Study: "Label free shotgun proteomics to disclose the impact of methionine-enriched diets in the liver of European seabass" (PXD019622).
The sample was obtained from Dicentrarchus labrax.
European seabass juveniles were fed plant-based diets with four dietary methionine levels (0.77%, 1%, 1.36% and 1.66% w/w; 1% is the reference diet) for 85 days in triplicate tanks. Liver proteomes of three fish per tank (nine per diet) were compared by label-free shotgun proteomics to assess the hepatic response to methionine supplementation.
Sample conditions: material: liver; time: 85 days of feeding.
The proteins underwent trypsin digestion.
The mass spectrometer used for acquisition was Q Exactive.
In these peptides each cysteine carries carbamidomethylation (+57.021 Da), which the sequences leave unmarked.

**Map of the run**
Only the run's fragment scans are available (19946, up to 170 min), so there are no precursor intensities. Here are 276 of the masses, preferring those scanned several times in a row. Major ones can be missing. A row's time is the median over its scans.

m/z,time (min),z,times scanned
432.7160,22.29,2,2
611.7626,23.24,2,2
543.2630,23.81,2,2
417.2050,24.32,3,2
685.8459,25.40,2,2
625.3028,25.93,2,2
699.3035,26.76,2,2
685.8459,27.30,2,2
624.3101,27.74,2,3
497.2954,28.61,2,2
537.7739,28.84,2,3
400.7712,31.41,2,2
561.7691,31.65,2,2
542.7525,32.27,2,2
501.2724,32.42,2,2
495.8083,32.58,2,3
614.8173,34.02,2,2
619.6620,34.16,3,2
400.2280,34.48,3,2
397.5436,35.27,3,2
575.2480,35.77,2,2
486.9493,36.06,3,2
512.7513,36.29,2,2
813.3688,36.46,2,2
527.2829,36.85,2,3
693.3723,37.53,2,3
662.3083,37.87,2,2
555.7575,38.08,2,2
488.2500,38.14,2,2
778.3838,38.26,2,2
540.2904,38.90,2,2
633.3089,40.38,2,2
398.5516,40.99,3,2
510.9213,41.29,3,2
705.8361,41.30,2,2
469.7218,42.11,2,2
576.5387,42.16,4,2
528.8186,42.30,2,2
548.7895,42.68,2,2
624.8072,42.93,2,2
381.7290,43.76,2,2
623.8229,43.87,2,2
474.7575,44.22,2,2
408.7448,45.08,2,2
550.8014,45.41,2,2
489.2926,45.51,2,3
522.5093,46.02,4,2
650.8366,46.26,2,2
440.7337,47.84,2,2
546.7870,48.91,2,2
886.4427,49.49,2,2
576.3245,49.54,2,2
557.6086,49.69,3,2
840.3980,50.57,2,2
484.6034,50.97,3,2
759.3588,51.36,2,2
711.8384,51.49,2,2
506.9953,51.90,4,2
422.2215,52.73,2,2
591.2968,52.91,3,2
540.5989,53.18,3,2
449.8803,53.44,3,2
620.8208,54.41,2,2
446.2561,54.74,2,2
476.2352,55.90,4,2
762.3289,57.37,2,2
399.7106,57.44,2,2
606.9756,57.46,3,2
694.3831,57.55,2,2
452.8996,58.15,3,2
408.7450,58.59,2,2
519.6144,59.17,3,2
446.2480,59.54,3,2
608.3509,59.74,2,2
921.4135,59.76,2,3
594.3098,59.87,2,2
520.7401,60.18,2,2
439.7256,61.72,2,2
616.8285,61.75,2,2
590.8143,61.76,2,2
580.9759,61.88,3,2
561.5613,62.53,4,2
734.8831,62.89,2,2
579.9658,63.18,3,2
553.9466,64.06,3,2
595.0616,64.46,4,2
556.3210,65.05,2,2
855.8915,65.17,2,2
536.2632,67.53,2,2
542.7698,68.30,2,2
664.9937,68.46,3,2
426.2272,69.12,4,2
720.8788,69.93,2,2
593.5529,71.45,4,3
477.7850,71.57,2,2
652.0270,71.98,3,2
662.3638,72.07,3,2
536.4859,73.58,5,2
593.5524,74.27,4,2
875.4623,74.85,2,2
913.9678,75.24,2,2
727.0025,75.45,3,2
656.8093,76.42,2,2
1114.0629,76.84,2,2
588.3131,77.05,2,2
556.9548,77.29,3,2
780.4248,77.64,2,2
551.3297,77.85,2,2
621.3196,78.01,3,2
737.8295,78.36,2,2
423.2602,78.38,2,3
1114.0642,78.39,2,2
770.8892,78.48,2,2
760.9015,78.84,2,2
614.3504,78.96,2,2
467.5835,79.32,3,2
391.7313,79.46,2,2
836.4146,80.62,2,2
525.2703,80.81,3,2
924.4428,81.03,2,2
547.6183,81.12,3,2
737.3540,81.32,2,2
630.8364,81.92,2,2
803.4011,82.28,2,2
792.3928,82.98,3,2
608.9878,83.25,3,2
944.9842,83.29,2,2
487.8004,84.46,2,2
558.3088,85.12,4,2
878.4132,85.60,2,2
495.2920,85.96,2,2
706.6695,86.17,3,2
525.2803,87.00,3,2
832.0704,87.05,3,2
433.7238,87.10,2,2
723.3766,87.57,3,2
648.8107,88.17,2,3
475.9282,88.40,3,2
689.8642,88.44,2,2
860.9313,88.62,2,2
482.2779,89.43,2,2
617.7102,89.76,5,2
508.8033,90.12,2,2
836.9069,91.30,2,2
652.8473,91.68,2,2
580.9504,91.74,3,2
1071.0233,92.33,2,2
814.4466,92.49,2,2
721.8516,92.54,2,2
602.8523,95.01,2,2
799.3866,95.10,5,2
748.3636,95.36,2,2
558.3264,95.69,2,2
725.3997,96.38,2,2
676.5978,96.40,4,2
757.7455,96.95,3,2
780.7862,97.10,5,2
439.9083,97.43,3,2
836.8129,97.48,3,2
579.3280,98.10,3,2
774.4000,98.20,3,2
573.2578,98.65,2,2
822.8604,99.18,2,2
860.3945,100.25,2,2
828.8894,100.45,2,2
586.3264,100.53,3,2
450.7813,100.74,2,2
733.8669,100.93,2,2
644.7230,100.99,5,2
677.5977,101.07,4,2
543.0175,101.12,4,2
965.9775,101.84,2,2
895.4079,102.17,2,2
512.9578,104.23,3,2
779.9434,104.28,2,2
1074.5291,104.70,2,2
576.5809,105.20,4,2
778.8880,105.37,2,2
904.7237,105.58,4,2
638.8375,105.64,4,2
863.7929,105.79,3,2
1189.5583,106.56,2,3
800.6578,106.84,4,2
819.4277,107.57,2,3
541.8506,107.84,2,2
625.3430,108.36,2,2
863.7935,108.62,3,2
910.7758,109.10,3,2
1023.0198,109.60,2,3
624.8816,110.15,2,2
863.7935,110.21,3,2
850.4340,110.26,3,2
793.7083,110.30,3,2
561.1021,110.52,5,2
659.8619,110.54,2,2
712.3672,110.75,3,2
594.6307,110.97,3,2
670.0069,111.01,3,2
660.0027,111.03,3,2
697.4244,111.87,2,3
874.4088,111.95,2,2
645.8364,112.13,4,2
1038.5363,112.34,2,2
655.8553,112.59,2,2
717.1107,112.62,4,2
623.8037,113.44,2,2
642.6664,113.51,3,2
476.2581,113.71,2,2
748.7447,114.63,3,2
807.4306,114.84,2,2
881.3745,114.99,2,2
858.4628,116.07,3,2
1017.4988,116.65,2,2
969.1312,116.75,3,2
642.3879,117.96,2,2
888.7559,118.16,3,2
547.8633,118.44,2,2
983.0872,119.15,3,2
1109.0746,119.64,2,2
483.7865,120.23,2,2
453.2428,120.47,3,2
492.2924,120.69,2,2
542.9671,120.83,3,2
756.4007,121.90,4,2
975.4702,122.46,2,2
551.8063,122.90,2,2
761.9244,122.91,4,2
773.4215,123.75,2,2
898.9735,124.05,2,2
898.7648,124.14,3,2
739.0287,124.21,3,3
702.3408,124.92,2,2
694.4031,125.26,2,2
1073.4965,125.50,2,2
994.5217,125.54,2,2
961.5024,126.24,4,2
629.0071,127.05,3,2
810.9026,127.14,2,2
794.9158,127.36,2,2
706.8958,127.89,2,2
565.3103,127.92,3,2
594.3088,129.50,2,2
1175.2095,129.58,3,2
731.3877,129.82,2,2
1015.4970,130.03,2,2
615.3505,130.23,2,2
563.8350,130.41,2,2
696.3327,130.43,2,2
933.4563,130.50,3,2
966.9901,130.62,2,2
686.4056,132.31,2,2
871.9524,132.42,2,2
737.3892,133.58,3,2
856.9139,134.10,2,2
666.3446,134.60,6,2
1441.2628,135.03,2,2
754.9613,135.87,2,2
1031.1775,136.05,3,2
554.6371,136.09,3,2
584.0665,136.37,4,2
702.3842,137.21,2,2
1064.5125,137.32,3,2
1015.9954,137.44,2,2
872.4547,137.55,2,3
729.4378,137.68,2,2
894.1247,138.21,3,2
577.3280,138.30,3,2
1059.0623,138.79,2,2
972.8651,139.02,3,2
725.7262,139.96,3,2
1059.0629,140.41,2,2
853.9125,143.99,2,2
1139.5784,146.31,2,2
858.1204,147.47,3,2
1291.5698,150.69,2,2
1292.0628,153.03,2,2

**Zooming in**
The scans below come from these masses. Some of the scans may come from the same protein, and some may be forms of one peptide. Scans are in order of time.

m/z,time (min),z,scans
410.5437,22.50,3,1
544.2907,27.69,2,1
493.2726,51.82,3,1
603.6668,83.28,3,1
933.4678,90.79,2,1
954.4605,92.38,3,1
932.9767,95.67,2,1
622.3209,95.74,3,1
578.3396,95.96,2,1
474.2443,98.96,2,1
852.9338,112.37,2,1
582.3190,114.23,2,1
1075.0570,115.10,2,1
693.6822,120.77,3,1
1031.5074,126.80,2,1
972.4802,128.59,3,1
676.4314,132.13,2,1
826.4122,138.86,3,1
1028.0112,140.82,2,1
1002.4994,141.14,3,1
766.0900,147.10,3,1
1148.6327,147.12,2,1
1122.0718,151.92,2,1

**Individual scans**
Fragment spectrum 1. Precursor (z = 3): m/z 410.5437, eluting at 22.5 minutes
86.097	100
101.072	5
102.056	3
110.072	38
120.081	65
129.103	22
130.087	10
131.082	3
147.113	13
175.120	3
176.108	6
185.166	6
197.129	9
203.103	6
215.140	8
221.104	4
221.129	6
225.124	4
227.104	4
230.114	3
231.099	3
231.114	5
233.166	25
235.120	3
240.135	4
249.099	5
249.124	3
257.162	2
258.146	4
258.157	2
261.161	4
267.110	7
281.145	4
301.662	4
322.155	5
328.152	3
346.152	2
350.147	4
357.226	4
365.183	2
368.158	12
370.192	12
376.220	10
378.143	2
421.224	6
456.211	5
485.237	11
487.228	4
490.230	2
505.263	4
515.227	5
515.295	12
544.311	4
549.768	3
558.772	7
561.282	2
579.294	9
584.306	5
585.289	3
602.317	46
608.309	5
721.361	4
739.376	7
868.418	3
Marked peaks:
147.11 → y1
376.22 → y3
505.26 → y4
602.32 → y5
301.66 → y5^2
739.38 → y6
370.19 → y6^2
868.42 → y7
485.24 → y8^2
558.77 → y9^2
261.16 → b2
129.10 → y1-H2O
130.09 → y1-NH3
257.16 → y2-H2O
258.15 → y2-NH3
584.31 → y5-H2O
585.29 → y5-NH3
721.36 → y6-H2O
549.77 → y9-H2O^2
233.17 → a2
203.10 → int(TE-CO)
221.13 → int(FT-CO)
227.10 → int(PE)
230.11 → int(TQ)
231.10 → int(TE)
231.11 → int(FT-H2O)
235.12 → int(HP)
249.10 → int(EH-H2O)
249.12 → int(FT)
267.11 → int(EH)
328.15 → int(PET)
350.15 → int(TEH-H2O)
368.16 → int(TEH)
456.21 → int(PETQ)
515.23 → int(FTEH)
86.10 → imm(L/I)
101.07 → imm(Q)
102.06 → imm(E)
110.07 → imm(H)
120.08 → imm(F)
Interpretation: LFTEHPETQK
Confidence: 99%
Protein: Myoglobin (mb, A0A8C4ER11)

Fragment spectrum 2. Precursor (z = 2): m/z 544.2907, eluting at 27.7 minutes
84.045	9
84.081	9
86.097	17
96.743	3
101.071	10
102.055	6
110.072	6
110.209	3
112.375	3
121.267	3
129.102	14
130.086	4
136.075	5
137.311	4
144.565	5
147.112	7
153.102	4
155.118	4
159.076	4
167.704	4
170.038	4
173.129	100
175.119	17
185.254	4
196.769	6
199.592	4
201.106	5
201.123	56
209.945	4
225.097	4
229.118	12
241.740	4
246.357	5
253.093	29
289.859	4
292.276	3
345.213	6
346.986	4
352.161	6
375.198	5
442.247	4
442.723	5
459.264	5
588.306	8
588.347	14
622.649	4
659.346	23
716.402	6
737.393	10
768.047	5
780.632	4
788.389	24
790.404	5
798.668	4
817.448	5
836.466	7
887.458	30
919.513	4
Marked peaks:
175.12 → y1
375.20 → y3
588.31 → y5
659.35 → y6
788.39 → y7
887.46 → y8
201.12 → b2
173.13 → a2
229.12 → int(VE)
84.05 → imm(E-H2O)
102.06 → imm(E)
Interpretation: TVVEANVAER
Confidence: 99%
Protein: Alpha-mannosidase (man2a2, A0A8C4GPR9)

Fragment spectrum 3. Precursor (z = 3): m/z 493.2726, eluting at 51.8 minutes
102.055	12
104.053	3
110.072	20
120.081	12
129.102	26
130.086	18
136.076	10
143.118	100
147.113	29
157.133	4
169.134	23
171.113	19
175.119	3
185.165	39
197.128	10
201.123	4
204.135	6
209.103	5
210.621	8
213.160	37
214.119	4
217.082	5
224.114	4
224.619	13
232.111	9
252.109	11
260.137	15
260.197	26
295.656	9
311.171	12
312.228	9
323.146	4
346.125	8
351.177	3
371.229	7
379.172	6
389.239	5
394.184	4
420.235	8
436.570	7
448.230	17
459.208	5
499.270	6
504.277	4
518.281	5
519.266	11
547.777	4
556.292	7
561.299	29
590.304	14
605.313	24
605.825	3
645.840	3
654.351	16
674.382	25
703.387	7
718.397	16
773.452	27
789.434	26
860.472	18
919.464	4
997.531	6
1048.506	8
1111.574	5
Marked peaks:
147.11 → y1
260.20 → y2
389.24 → y3
518.28 → y4
605.31 → y5
718.40 → y6
789.43 → y7
860.47 → y8
997.53 → y9
499.27 → y9^2
1111.57 → y10
556.29 → y10^2
605.83 → y11^2
654.35 → y12^2
436.57 → y12^3
171.11 → b2
129.10 → y1-H2O
130.09 → y1-NH3
371.23 → y3-H2O
547.78 → y10-NH3^2
645.84 → y12-NH3^2
143.12 → a2
169.13 → int(PV-CO)
197.13 → int(PV)
201.12 → int(LS)
209.10 → int(HA)
214.12 → int(VN)
217.08 → int(SE)
224.11 → int(NH-CO)
252.11 → int(NH)
311.17 → int(PVN)
323.15 → int(NHA)
346.13 → int(SEE)
351.18 → int(VNH)
394.18 → int(NHAA)
448.23 → int(PVNH)
459.21 → int(LSEE)
519.27 → int(PVNHA)
590.30 → int(PVNHAA)
102.06 → imm(E)
110.07 → imm(H)
Interpretation: GLPVNHAALSEELK
Confidence: 99%
Protein: Diphosphomevalonate decarboxylase (mvda, A0A8P4KAE7)
Looks chimeric with: LVVLGSGGVGK (2+), giving y2 204.14, b2 213.16, b3 312.23, y6 504.28, y7 561.30, y8 674.38, y9 773.45

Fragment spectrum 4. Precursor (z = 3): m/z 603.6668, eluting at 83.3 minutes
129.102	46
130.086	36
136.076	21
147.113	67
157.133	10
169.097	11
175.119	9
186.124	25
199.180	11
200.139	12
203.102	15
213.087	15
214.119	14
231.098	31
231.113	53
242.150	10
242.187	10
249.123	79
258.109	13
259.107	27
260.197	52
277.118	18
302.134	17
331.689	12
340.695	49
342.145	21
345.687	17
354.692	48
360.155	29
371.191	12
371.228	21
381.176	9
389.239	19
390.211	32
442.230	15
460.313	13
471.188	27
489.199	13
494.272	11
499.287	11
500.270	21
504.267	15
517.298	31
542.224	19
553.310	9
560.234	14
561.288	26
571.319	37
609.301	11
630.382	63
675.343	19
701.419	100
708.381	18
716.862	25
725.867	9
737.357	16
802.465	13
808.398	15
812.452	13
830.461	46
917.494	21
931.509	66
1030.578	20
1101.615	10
Marked peaks:
147.11 → y1
260.20 → y2
460.31 → y4
802.47 → y7
917.49 → y8
1030.58 → y9
1101.62 → y10
571.32 → b5
708.38 → b6
354.69 → b6^2
390.21 → b7^2
504.27 → b9^2
561.29 → b10^2
675.34 → b12^2
725.87 → b13^2
129.10 → y1-H2O
130.09 → y1-NH3
242.19 → y2-H2O
553.31 → b5-H2O
345.69 → b6-H2O^2
716.86 → b13-H2O^2
302.13 → int(DVS)
Interpretation: LRDVSHALDNIDTVLK
Confidence: 99%
Protein: Prominin 1 b (A0A8C4I9I1)
Looks chimeric with: EFTEALQELK (2+), giving b2 277.12, y3 389.24, y4 517.30, y5 630.38, y6 701.42, y7 830.46, y8 931.51

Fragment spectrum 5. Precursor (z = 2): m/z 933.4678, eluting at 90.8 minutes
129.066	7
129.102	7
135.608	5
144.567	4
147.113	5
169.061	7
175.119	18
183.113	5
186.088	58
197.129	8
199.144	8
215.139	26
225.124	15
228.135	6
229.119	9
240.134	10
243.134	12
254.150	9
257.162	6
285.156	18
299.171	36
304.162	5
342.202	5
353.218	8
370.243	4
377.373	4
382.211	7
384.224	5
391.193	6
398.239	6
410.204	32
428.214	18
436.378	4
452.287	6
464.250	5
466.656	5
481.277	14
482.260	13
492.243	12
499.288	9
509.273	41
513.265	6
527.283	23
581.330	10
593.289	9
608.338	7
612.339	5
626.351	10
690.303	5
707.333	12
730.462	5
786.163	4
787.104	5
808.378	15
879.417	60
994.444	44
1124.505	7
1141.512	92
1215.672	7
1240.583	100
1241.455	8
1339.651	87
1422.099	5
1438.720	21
Marked peaks:
175.12 → y1
304.16 → y2
391.19 → y3
492.24 → y4
593.29 → y5
707.33 → y6
808.38 → y7
879.42 → y8
994.44 → y9
1141.51 → y10
1240.58 → y11
1339.65 → y12
1438.72 → y13
243.13 → b2
428.21 → b4
527.28 → b5
626.35 → b6
690.30 → y6-NH3
225.12 → b2-H2O
410.20 → b4-H2O
509.27 → b5-H2O
608.34 → b6-H2O
215.14 → a2
499.29 → a5
186.09 → int(GQ)
199.14 → int(VV)
228.14 → int(QV)
285.16 → int(GQV)
299.17 → int(LGQ)
384.22 → int(GQVV)
398.24 → int(LGQV)
Interpretation: ELGQVVVFDATNTTSER
Confidence: 99%
Protein: 6-phosphofructo-2-kinase domain-containing protein (LOC127377953, A0A8P4FVF3)

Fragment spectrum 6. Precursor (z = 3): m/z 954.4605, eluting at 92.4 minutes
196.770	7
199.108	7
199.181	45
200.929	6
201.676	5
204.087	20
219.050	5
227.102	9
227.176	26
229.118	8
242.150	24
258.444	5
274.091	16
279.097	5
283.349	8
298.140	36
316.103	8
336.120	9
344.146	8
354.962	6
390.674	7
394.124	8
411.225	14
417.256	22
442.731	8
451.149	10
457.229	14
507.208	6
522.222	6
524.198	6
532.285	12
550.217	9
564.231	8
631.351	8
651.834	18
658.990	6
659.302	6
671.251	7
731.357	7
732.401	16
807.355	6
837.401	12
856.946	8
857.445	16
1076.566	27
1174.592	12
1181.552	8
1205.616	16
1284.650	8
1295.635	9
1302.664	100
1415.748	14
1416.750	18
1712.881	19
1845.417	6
Marked peaks:
417.26 → y3
532.29 → y4
631.35 → y5
732.40 → y6
1076.57 → y10
1205.62 → y11
1302.66 → y12
651.83 → y12^2
1415.75 → y13
1712.88 → y16
856.95 → y16^2
227.18 → b2
457.23 → b4
1284.65 → y12-H2O
659.30 → b6-H2O
199.18 → a2
199.11 → int(EP-CO)
227.10 → int(EP)
229.12 → int(ID)
279.10 → int(DY)
298.14 → int(EPA)
336.12 → int(DYG)
344.15 → int(IDD)
394.12 → int(DDY)
411.23 → int(PAEL)
451.15 → int(DDYG)
507.21 → int(IDDY)
1416.75 → y13 M+1
Interpretation: LIDDYGVEDEPAELPEGSSLTVDNKR
Confidence: 90%
Protein: Purine-rich element binding protein Aa (puraa, A0A8P4FY11)

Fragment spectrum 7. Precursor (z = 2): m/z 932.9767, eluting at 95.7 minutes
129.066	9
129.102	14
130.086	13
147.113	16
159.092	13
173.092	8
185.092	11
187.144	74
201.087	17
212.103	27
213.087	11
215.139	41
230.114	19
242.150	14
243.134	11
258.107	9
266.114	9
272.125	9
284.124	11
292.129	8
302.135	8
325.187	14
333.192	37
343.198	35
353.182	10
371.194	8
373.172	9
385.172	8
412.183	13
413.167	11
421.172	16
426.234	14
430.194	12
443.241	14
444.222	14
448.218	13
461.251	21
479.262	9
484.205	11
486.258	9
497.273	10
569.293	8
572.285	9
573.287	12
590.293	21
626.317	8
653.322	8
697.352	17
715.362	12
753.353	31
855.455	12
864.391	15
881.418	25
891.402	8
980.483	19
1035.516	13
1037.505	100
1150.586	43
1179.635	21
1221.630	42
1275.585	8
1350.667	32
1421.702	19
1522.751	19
Marked peaks:
147.11 → y1
333.19 → y2
461.25 → y3
590.29 → y4
753.35 → y5
881.42 → y6
980.48 → y7
1037.51 → y8
1150.59 → y9
1221.63 → y10
1350.67 → y11
1421.70 → y12
1522.75 → y13
215.14 → b2
343.20 → b3
715.36 → b7
129.10 → y1-H2O
130.09 → y1-NH3
443.24 → y3-H2O
444.22 → y3-NH3
572.29 → y4-H2O
864.39 → y6-NH3
325.19 → b3-H2O
426.23 → b4-H2O
497.27 → b5-H2O
626.32 → b6-H2O
697.35 → b7-H2O
187.14 → a2
173.09 → int(TA)
201.09 → int(AE)
212.10 → int(QT-H2O)
230.11 → int(QT)
242.15 → int(IQ)
258.11 → int(EQ)
272.13 → int(AEA)
284.12 → int(TAE-H2O)
292.13 → int(QY)
302.14 → int(TAE)
371.19 → int(EALG)
373.17 → int(TAEA)
421.17 → int(QYE)
430.19 → int(QTAE)
448.22 → int(GVQY)
159.09 → imm(W)
Interpretation: TIQTAEALGVQYEQWK
Confidence: 99%
Protein: 6-phosphofructo-2-kinase domain-containing protein (LOC127377953, A0A8P4FVF3)

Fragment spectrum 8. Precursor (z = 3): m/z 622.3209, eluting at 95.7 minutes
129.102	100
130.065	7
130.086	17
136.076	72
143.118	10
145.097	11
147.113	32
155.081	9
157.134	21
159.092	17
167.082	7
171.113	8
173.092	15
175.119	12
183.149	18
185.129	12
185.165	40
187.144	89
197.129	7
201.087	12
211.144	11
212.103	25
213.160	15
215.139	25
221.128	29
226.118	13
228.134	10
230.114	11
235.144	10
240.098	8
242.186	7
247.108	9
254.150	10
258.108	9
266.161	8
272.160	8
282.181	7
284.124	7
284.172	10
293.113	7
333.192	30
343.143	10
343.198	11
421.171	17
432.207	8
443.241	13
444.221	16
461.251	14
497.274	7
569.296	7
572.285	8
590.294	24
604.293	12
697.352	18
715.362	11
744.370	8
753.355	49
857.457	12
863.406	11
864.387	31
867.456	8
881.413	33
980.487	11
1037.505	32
The same neutral mass as scan 7, at another charge and at about the same time. Recurring here: that scan's y1, y2, y3, y4, y5, y6, y7 and y8.
Marked peaks:
147.11 → y1
333.19 → y2
461.25 → y3
590.29 → y4
753.36 → y5
881.41 → y6
980.49 → y7
1037.51 → y8
215.14 → b2
343.20 → b3
715.36 → b7
129.10 → y1-H2O
130.09 → y1-NH3
443.24 → y3-H2O
444.22 → y3-NH3
572.29 → y4-H2O
863.41 → y6-H2O
864.39 → y6-NH3
432.21 → y6-H2O^2
197.13 → b2-H2O
497.27 → b5-H2O
697.35 → b7-H2O
867.46 → b9-H2O
187.14 → a2
143.12 → int(LG-CO)
145.10 → int(TA-CO)
155.08 → int(TA-H2O)
157.13 → int(AL-CO)
171.11 → int(LG)
173.09 → int(TA)
185.13 → int(AL)
201.09 → int(AE)
212.10 → int(QT-H2O)
228.13 → int(VQ)
230.11 → int(QT)
240.10 → int(EQ-H2O)
258.11 → int(EQ)
293.11 → int(YE)
421.17 → int(QYE)
136.08 → imm(Y)
159.09 → imm(W)
Interpretation: TIQTAEALGVQYEQWK
Confidence: 99%
Protein: 6-phosphofructo-2-kinase domain-containing protein (LOC127377953, A0A8P4FVF3)

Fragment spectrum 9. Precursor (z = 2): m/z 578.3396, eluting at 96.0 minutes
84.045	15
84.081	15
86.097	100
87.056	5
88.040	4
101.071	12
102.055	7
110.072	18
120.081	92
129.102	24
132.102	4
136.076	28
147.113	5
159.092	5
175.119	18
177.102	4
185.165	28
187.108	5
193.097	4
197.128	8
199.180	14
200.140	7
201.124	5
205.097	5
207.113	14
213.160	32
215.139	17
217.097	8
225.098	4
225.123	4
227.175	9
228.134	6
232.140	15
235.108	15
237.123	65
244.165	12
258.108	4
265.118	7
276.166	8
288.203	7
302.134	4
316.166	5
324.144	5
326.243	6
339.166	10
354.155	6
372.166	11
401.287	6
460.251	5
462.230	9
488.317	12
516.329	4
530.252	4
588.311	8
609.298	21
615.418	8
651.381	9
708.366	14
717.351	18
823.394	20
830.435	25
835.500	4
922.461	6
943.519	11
Marked peaks:
175.12 → y1
232.14 → y2
460.25 → y4
588.31 → y5
717.35 → y6
830.44 → y7
943.52 → y8
213.16 → b2
326.24 → b3
185.17 → a2
84.05 → imm(E-H2O)
86.10 → imm(L/I)
88.04 → imm(D)
101.07 → imm(Q)
102.06 → imm(E)
Interpretation: VLILEQLDGR
Confidence: 99%
Protein: Endonuclease (endog, A0A8P4KCW4)

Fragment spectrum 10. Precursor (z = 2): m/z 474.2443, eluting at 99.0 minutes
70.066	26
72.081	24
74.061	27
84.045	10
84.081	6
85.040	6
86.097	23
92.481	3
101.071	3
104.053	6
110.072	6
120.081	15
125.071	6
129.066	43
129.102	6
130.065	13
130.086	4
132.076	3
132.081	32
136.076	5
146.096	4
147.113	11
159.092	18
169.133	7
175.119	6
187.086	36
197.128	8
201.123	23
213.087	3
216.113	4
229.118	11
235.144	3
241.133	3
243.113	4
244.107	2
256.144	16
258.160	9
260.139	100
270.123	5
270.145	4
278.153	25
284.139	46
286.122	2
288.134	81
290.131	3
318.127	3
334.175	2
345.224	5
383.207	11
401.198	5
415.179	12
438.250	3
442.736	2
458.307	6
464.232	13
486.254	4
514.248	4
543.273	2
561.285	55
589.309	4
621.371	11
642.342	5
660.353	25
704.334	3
Marked peaks:
147.11 → y1
278.15 → y2
464.23 → y3
561.29 → y4
660.35 → y5
288.13 → b2
129.10 → y1-H2O
130.09 → y1-NH3
543.27 → y4-H2O
270.12 → b2-H2O
74.06 → a1
260.14 → a2
169.13 → int(VP-CO)
197.13 → int(VP)
256.14 → int(PW-CO)
284.14 → int(PW)
290.13 → int(WM-CO)
318.13 → int(WM)
383.21 → int(WVP)
415.18 → int(PWM)
514.25 → int(VPWM)
70.07 → imm(P)
72.08 → imm(V)
84.08 → imm(K-NH3)
104.05 → imm(M)
159.09 → imm(W)
Interpretation: TWVPWMK
Confidence: 99%
Protein: 6-phosphofructo-2-kinase domain-containing protein (LOC127377953, A0A8P4FVF3)

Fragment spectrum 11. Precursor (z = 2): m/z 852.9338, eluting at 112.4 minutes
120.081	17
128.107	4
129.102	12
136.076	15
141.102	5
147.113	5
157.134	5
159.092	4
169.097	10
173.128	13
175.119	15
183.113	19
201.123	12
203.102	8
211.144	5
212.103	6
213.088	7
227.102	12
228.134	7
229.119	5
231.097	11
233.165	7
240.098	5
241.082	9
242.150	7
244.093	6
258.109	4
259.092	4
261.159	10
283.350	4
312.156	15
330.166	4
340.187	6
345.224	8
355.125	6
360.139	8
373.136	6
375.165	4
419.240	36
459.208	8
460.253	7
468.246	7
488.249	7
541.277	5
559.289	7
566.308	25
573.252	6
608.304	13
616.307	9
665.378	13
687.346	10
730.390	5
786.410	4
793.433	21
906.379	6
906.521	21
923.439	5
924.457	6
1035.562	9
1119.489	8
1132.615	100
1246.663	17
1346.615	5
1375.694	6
Marked peaks:
175.12 → y1
419.24 → y3
566.31 → y4
665.38 → y5
793.43 → y6
906.52 → y7
1035.56 → y8
1132.62 → y9
1246.66 → y10
1375.69 → y11
201.12 → b2
330.17 → b3
459.21 → b4
573.25 → b5
183.11 → b2-H2O
312.16 → b3-H2O
173.13 → a2
203.10 → int(TE-CO)
212.10 → int(NP)
213.09 → int(TE-H2O)
227.10 → int(PE)
228.13 → int(QV)
231.10 → int(TE)
241.08 → int(EE-H2O)
242.15 → int(LQ)
244.09 → int(EN)
259.09 → int(EE)
340.19 → int(PEL)
355.13 → int(EEN-H2O)
360.14 → int(TEE)
373.14 → int(EEN)
468.25 → int(PELQ)
120.08 → imm(F)
Interpretation: VTEENPELQVFPFR
Confidence: 99%
Protein: RNA helicase aquarius (aqr, A0A8C4E951)

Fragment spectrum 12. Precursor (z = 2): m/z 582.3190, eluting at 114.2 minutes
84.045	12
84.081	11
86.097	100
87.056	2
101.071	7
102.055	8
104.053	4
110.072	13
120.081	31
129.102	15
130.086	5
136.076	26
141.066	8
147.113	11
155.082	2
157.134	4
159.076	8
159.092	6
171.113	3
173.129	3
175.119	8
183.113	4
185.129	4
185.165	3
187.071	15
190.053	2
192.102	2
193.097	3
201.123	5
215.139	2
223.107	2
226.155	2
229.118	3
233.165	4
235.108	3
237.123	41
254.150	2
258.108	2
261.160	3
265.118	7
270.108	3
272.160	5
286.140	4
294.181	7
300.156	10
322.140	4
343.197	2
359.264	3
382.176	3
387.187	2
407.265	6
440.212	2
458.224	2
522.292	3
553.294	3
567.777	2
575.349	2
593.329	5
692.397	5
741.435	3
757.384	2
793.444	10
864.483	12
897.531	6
Marked peaks:
147.11 → y1
294.18 → y2
407.27 → y3
522.29 → y4
593.33 → y5
692.40 → y6
793.44 → y7
864.48 → y8
187.07 → b2
300.16 → b3
129.10 → y1-H2O
130.09 → y1-NH3
553.29 → b6-H2O
159.08 → a2
272.16 → a3
157.13 → int(IA-CO)
171.11 → int(VA)
173.13 → int(TV-CO)
183.11 → int(TV-H2O)
185.13 → int(IA)
201.12 → int(TV)
229.12 → int(DL)
233.17 → int(LF-CO)
261.16 → int(LF)
286.14 → int(VAD)
343.20 → int(ATVA)
387.19 → int(TVAD)
84.05 → imm(E-H2O)
84.08 → imm(K-NH3)
86.10 → imm(L/I)
102.06 → imm(E)
120.08 → imm(F)
Interpretation: GEIATVADLFK
Confidence: 99%
Protein: Aconitate hydratase, mitochondrial (LOC127356333, A0A8C4EGM9)

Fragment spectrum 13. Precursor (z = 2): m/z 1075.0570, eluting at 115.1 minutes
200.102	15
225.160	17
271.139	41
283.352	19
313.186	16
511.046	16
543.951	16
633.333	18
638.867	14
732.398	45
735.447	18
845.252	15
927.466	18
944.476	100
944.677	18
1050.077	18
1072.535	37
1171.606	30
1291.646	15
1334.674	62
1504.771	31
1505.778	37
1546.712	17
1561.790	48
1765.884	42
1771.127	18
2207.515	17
Marked peaks:
633.33 → y7
732.40 → y8
944.48 → y10
1072.54 → y11
1171.61 → y12
1334.67 → y13
1504.77 → y15
1561.79 → y16
1765.88 → y18
271.14 → b3
200.10 → int(AQ)
313.19 → int(AQL)
1505.78 → y15 M+1
Interpretation: AAQLGFGGIYVQPDVGGSGLSR
Confidence: 90%
Protein: Isobutyryl-CoA dehydrogenase, mitochondrial (acad8, A0A8P4K657)

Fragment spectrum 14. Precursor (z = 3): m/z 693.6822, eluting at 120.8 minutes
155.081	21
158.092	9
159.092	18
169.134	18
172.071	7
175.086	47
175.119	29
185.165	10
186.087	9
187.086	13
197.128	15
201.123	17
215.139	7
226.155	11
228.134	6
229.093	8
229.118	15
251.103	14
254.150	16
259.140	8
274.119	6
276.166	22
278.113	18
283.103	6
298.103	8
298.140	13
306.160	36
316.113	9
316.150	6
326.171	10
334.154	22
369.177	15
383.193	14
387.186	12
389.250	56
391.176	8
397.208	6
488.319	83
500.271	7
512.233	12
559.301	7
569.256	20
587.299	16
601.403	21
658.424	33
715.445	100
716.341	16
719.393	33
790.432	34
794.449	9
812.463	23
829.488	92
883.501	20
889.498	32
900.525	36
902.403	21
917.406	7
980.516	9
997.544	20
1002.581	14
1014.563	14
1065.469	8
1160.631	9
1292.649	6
Marked peaks:
175.12 → y1
276.17 → y2
389.25 → y3
488.32 → y4
601.40 → y5
658.42 → y6
715.45 → y7
829.49 → y8
900.53 → y9
1014.56 → y10
1292.65 → y12
334.15 → b2
391.18 → b3
587.30 → b5
716.34 → b6
902.40 → b8
1065.47 → b9
158.09 → y1-NH3
259.14 → y2-NH3
812.46 → y8-NH3
883.50 → y9-NH3
997.54 → y10-NH3
306.16 → a2
559.30 → a5
155.08 → int(GP)
169.13 → int(PV-CO)
172.07 → int(NG)
186.09 → int(NA)
197.13 → int(PV)
201.12 → int(VE-CO)
215.14 → int(LT)
228.13 → int(GGL)
229.09 → int(NGG)
229.12 → int(VE)
254.15 → int(GPV)
278.11 → int(YN)
298.10 → int(EAD-H2O)
316.11 → int(EAD)
326.17 → int(PVE)
383.19 → int(GPVE)
397.21 → int(PVEA)
512.23 → int(PVEAD)
159.09 → imm(W)
Interpretation: FWGPVEADYNANGGLVLTR
Confidence: 99%
Protein: Myoglobin (mb, A0A8C4ER11)

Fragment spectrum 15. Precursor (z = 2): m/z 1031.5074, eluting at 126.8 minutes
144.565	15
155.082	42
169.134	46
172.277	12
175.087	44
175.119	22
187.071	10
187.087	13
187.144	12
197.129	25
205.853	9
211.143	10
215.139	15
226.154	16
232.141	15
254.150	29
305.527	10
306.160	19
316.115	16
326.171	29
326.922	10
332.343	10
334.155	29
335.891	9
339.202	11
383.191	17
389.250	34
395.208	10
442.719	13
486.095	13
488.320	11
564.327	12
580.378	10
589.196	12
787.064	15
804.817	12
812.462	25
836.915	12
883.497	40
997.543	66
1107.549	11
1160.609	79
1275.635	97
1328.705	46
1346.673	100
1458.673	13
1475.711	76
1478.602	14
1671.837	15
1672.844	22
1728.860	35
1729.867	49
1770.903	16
Compared with scan 14, the neutral mass is about 17.02 Da lighter. The peaks in common include scan 14's b2, y1, y3 and y4. Shifted by that mass: that scan's y8 to 812.46, y9 to 883.50, y10 to 997.54, y12 to 1275.64.
Marked peaks:
175.12 → y1
389.25 → y3
488.32 → y4
812.46 → y8
883.50 → y9
997.54 → y10
1160.61 → y11
1275.64 → y12
1346.67 → y13
1475.71 → y14
1671.84 → y16
1728.86 → y17
334.16 → b2
306.16 → a2
155.08 → int(GP)
169.13 → int(PV-CO)
187.07 → int(AD)
187.14 → int(LT-CO)
197.13 → int(PV)
215.14 → int(LT)
254.15 → int(GPV)
316.12 → int(EAD)
326.17 → int(PVE)
383.19 → int(GPVE)
1672.84 → y16 M+1
1729.87 → y17 M+1
Interpretation: FWGPVEADYNAN[Ammonia-loss]GGLVLTR
Confidence: 70%
Protein: Myoglobin (mb, A0A8C4ER11), if the peptide is right

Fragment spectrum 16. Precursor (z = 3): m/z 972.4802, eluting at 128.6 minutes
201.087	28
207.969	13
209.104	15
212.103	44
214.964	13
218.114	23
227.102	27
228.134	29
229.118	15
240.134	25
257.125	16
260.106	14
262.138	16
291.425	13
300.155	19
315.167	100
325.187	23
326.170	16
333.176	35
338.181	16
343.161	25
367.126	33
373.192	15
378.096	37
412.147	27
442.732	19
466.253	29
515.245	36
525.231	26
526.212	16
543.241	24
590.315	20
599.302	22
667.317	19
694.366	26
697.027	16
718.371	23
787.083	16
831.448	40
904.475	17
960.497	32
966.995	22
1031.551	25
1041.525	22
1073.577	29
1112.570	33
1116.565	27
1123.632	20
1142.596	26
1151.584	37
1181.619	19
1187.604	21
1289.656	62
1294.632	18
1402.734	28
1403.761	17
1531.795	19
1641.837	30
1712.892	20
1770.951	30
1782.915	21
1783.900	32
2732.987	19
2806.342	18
Marked peaks:
333.18 → y3
590.32 → y5
718.37 → y6
831.45 → y7
960.50 → y8
1073.58 → y9
1289.66 → y11
1402.73 → y12
1151.58 → y20^2
201.09 → b2
543.24 → b5
315.17 → y3-H2O
1641.84 → y14-NH3
1041.53 → y18-H2O^2
412.15 → b4-H2O
525.23 → b5-H2O
526.21 → b5-NH3
515.25 → a5
343.16 → int(DNI)
Interpretation: EADNIAAMAELQQQISELEIQKEEGK
Confidence: 90%
Protein: Ecotropic viral integration site 5 (evi5b, A0A8C4GFT8)

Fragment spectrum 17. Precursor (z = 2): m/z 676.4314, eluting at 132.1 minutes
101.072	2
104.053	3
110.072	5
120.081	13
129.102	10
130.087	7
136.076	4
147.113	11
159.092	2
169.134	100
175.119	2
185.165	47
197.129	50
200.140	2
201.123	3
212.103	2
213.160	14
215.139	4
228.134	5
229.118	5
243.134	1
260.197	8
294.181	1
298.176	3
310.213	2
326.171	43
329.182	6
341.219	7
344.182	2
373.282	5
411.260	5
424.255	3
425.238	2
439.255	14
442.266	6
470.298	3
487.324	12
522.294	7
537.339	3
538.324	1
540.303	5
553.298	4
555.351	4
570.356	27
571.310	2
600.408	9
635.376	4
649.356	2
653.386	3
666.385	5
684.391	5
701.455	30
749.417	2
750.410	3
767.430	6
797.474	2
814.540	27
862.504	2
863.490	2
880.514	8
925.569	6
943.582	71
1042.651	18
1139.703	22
Marked peaks:
147.11 → y1
260.20 → y2
373.28 → y3
487.32 → y4
600.41 → y5
701.46 → y6
814.54 → y7
943.58 → y8
1042.65 → y9
1139.70 → y10
570.36 → y10^2
213.16 → b2
310.21 → b3
538.32 → b5
129.10 → y1-H2O
130.09 → y1-NH3
470.30 → y4-NH3
925.57 → y8-H2O
185.17 → a2
169.13 → int(VP-CO)
197.13 → int(VP)
200.14 → int(IN-CO)
201.12 → int(VE-CO)
215.14 → int(IT)
228.13 → int(IN)
229.12 → int(VE)
243.13 → int(EI)
326.17 → int(PVE)
329.18 → int(TIN)
341.22 → int(INL)
344.18 → int(EIT)
425.24 → int(VPVE)
439.26 → int(PVEI)
442.27 → int(ITIN)
540.30 → int(PVEIT)
653.39 → int(PVEITI)
Interpretation: IVPVEITINLLK
Confidence: 99%
Protein: UMP-CMP kinase (CMPK1, A0A8P4K2R7)

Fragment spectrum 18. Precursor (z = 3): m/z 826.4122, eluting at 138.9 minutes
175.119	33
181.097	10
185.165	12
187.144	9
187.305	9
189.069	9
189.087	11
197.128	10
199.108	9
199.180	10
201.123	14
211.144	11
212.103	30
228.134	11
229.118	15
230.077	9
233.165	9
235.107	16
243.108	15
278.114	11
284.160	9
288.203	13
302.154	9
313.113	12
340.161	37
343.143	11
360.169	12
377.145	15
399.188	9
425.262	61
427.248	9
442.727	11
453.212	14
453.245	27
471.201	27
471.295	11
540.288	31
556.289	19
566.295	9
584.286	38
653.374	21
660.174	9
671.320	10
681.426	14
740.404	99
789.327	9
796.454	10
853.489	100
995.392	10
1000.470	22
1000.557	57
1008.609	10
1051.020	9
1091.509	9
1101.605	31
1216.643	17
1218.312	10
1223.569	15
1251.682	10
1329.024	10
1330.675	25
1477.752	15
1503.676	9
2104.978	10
Marked peaks:
175.12 → y1
288.20 → y2
425.26 → y3
540.29 → y4
653.37 → y5
740.40 → y6
853.49 → y7
427.25 → y7^2
1000.56 → y8
1101.61 → y9
1216.64 → y10
1330.68 → y11
1477.75 → y12
343.14 → b3
471.20 → b4
584.29 → b5
671.32 → b6
1000.47 → b9
556.29 → a5
189.09 → int(ST)
201.12 → int(IS)
212.10 → int(PN)
229.12 → int(LD)
230.08 → int(ND)
243.11 → int(NQ)
340.16 → int(PNQ)
377.15 → int(DFN)
453.21 → int(SLDH)
453.25 → int(PNQI)
Interpretation: MPNQISTLDFNDTFLSLDHLR
Confidence: 99%
Protein: RNA helicase aquarius (aqr, A0A8C4E951)

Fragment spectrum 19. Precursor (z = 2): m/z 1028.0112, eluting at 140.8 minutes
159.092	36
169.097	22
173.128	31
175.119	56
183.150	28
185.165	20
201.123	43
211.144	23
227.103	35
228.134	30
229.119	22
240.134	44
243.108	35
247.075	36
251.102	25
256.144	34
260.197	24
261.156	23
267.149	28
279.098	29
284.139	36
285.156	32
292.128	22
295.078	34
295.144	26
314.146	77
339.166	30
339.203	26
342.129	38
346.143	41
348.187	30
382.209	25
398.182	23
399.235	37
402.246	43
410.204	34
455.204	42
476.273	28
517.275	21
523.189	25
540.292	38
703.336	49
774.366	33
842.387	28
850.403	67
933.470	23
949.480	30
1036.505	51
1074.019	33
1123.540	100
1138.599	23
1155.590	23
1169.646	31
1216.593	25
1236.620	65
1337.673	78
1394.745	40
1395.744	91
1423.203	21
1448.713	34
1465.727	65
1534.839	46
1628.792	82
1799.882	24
Marked peaks:
175.12 → y1
402.25 → y3
517.28 → y4
703.34 → y6
850.40 → y7
949.48 → y8
1036.51 → y9
1123.54 → y10
1236.62 → y11
1337.67 → y12
1465.73 → y13
1628.79 → y14
314.15 → b4
1448.71 → y13-NH3
410.20 → b5-NH3
243.11 → int(ANG)
285.16 → int(NGI)
Interpretation: AANGIYQTLSSVFGEDNIR
Confidence: 99%
Protein: BRI3-binding protein (bri3bp, A0A8C4GU39)

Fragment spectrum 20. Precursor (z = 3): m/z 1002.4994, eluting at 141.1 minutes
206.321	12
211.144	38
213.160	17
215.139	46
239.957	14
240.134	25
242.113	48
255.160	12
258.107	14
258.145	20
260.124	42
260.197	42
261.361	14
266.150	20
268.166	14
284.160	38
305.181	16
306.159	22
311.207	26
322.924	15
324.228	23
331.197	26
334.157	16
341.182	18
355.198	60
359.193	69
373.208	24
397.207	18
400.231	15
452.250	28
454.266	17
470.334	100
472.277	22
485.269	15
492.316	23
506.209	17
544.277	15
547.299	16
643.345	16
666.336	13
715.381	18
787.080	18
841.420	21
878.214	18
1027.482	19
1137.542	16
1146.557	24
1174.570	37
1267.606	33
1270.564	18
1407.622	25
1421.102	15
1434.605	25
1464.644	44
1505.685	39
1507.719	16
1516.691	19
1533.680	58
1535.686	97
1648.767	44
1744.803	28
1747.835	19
Marked peaks:
305.18 → y3
452.25 → y4
841.42 → y7
1027.48 → y9
1270.56 → y11
1407.62 → y12
1464.64 → y13
1535.69 → y14
1648.77 → y15
1747.84 → y16
1174.57 → y22^2
1267.61 → y23^2
215.14 → b2
373.21 → b4
472.28 → b5
715.38 → b7
1137.54 → y21-NH3^2
284.16 → b3-H2O
355.20 → b4-H2O
454.27 → b5-H2O
240.13 → int(SAV-H2O)
242.11 → int(TSA-H2O)
258.15 → int(SAV)
260.12 → int(TSA)
268.17 → int(GPL)
359.19 → int(TSAV)
397.21 → int(PLGE)
544.28 → int(PLGEF)
643.35 → int(PLGEFV)
Interpretation: ITSAVWGPLGEFVIAGHENGEFNQFSAK
Confidence: 99%
Protein: Serine-threonine kinase receptor-associated protein (A0A8C4NTU9)

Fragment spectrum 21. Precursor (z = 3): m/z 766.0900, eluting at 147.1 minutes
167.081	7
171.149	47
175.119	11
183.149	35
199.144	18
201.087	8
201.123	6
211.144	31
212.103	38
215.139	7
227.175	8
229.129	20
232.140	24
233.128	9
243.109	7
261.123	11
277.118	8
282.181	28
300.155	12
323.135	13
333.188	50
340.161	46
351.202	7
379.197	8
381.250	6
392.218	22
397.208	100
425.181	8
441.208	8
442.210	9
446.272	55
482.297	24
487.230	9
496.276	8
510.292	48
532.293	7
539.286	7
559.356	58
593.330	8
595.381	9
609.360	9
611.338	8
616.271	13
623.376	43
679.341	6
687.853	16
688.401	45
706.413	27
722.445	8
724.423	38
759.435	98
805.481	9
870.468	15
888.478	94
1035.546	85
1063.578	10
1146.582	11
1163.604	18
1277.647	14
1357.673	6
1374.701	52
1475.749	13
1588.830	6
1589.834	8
Marked peaks:
175.12 → y1
232.14 → y2
333.19 → y3
446.27 → y4
559.36 → y5
688.40 → y6
759.44 → y7
888.48 → y8
1035.55 → y9
1163.60 → y10
1277.65 → y11
1374.70 → y12
687.85 → y12^2
1475.75 → y13
1588.83 → y14
199.14 → b2
870.47 → y8-H2O
1146.58 → y10-NH3
1357.67 → y12-NH3
679.34 → y12-NH3^2
171.15 → a2
183.15 → int(PL-CO)
201.09 → int(EA)
211.14 → int(PL)
212.10 → int(PN)
215.14 → int(LT)
227.18 → int(IL)
243.11 → int(NQ)
277.12 → int(FE)
282.18 → int(PLA)
300.16 → int(LAD)
340.16 → int(PNQ)
381.25 → int(VPLA)
397.21 → int(PLAD)
441.21 → int(TPNQ)
487.23 → int(PNQF)
510.29 → int(PLADI)
616.27 → int(PNQFE)
623.38 → int(PLADIL)
1589.83 → y14 M+1
Interpretation: VVPLADILTPNQFEAELLTGR
Confidence: 99%
Protein: Pyridoxal kinase (A0A8C4D901)

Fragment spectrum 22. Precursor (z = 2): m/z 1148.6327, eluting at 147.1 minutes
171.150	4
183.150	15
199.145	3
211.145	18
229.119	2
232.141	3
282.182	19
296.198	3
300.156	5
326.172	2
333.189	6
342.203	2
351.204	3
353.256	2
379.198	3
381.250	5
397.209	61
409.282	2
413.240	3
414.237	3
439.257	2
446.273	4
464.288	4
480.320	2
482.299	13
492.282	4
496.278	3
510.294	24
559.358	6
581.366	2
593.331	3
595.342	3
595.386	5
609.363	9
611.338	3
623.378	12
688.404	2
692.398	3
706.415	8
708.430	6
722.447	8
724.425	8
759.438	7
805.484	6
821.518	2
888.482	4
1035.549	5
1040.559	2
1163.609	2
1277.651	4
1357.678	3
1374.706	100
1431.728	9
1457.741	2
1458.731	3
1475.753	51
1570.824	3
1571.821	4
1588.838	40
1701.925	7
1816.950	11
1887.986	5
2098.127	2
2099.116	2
The same neutral mass as scan 21, at another charge and at about the same time. Shared peaks include scan 21's y7, y8, y9, y10, y11, y12, y13 and y14.
Marked peaks:
232.14 → y2
333.19 → y3
446.27 → y4
559.36 → y5
688.40 → y6
759.44 → y7
888.48 → y8
1035.55 → y9
1163.61 → y10
1277.65 → y11
1374.71 → y12
1475.75 → y13
1588.84 → y14
1701.93 → y15
1816.95 → y16
1887.99 → y17
2098.13 → y19
199.15 → b2
296.20 → b3
409.28 → b4
480.32 → b5
595.34 → b6
708.43 → b7
821.52 → b8
1357.68 → y12-NH3
1457.74 → y13-H2O
1458.73 → y13-NH3
1570.82 → y14-H2O
1571.82 → y14-NH3
1040.56 → y19-H2O^2
171.15 → a2
183.15 → int(PL-CO)
211.15 → int(PL)
229.12 → int(DI)
282.18 → int(PLA)
300.16 → int(LAD)
342.20 → int(DIL)
381.25 → int(VPLA)
397.21 → int(PLAD)
413.24 → int(LADI)
510.29 → int(PLADI)
623.38 → int(PLADIL)
2099.12 → y19 M+1
Interpretation: VVPLADILTPNQFEAELLTGR
Confidence: 99%
Protein: Pyridoxal kinase (A0A8C4D901)

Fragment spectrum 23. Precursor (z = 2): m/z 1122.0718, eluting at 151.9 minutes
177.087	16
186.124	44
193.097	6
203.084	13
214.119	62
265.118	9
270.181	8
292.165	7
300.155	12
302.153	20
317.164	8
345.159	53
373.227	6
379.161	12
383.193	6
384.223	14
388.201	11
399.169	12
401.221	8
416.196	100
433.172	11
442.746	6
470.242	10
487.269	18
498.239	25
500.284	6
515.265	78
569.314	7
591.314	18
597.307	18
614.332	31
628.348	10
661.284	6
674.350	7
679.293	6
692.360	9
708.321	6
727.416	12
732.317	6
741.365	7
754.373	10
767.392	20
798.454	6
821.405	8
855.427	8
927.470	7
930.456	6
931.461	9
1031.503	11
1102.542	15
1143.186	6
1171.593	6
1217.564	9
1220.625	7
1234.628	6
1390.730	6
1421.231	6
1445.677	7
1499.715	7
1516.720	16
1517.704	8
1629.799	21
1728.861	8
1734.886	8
Marked peaks:
177.09 → y2
767.39 → y7
930.46 → y8
1031.50 → y9
1102.54 → y10
1217.56 → y11
1445.68 → y13
1516.72 → y14
1629.80 → y15
1728.86 → y16
214.12 → b2
345.16 → b3
416.20 → b4
515.27 → b5
614.33 → b6
727.42 → b7
798.45 → b8
379.16 → y4-H2O
399.17 → b4-NH3
498.24 → b5-NH3
597.31 → b6-NH3
186.12 → a2
317.16 → a3
388.20 → a4
487.27 → a5
203.08 → int(MA)
265.12 → int(TY)
270.18 → int(AVV)
292.17 → int(YK)
300.16 → int(IAD)
302.15 → int(VMA)
401.22 → int(VMAV)
Interpretation: NVMAVVIADIDATYKELGYTG
Confidence: 99%
Protein: Myoglobin (mb, A0A8C4ER11)

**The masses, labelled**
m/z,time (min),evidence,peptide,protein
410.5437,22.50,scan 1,LFTEHPETQK,Myoglobin (A0A8C4ER11)
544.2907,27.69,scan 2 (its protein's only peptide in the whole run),TVVEANVAER,man2a2 (rests on one peptide)
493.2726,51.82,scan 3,GLPVNHAALSEELK,mvda
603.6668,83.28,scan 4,LRDVSHALDNIDTVLK,Prominin 1 b (A0A8C4I9I1)
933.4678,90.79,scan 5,ELGQVVVFDATNTTSER,6-phosphofructo-2-kinase domain-containing protein (A0A8P4FVF3)
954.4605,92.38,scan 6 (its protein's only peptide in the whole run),LIDDYGVEDEPAELPEGSSLTVDNKR,puraa (rests on one peptide)
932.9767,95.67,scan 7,TIQTAEALGVQYEQWK,6-phosphofructo-2-kinase domain-containing protein (A0A8P4FVF3)
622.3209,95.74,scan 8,TIQTAEALGVQYEQWK,6-phosphofructo-2-kinase domain-containing protein (A0A8P4FVF3)
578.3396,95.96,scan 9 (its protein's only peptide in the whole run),VLILEQLDGR,endog (rests on one peptide)
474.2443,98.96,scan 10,TWVPWMK,6-phosphofructo-2-kinase domain-containing protein (A0A8P4FVF3)
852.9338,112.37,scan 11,VTEENPELQVFPFR,aqr
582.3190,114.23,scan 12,GEIATVADLFK,"Aconitate hydratase, mitochondrial (A0A8C4EGM9)"
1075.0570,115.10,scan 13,AAQLGFGGIYVQPDVGGSGLSR,acad8
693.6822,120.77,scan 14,FWGPVEADYNANGGLVLTR,Myoglobin (A0A8C4ER11)
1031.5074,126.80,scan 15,FWGPVEADYNAN[Ammonia-loss]GGLVLTR (uncertain),"Myoglobin (A0A8C4ER11), if the peptide is right"
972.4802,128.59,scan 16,EADNIAAMAELQQQISELEIQKEEGK,evi5b
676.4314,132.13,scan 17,IVPVEITINLLK,CMPK1
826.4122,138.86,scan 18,MPNQISTLDFNDTFLSLDHLR,aqr
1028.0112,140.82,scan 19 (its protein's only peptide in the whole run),AANGIYQTLSSVFGEDNIR,bri3bp (rests on one peptide)
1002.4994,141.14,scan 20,ITSAVWGPLGEFVIAGHENGEFNQFSAK,Serine-threonine kinase receptor-associated protein (A0A8C4NTU9)
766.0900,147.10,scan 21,VVPLADILTPNQFEAELLTGR,Pyridoxal kinase (A0A8C4D901)
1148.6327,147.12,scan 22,VVPLADILTPNQFEAELLTGR,Pyridoxal kinase (A0A8C4D901)
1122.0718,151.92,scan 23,NVMAVVIADIDATYKELGYTG,Myoglobin (A0A8C4ER11)

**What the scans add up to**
- Scans 1, 14 and 23: 3 peptides of Myoglobin (mb, A0A8C4ER11). These scans cover residues 10-38 and 127-147 of its 147 residues. Scan 15 may belong here too.
- Scans 5, 7, 8 and 10: 3 peptides of 6-phosphofructo-2-kinase domain-containing protein (LOC127377953, A0A8P4FVF3). These scans cover residues 16-22, 122-138 and 308-323 of its 470 residues.
- Scans 11 and 18: 2 peptides of RNA helicase aquarius (aqr, A0A8C4E951). These scans cover residues 708-728 and 738-751 of its 1473 residues.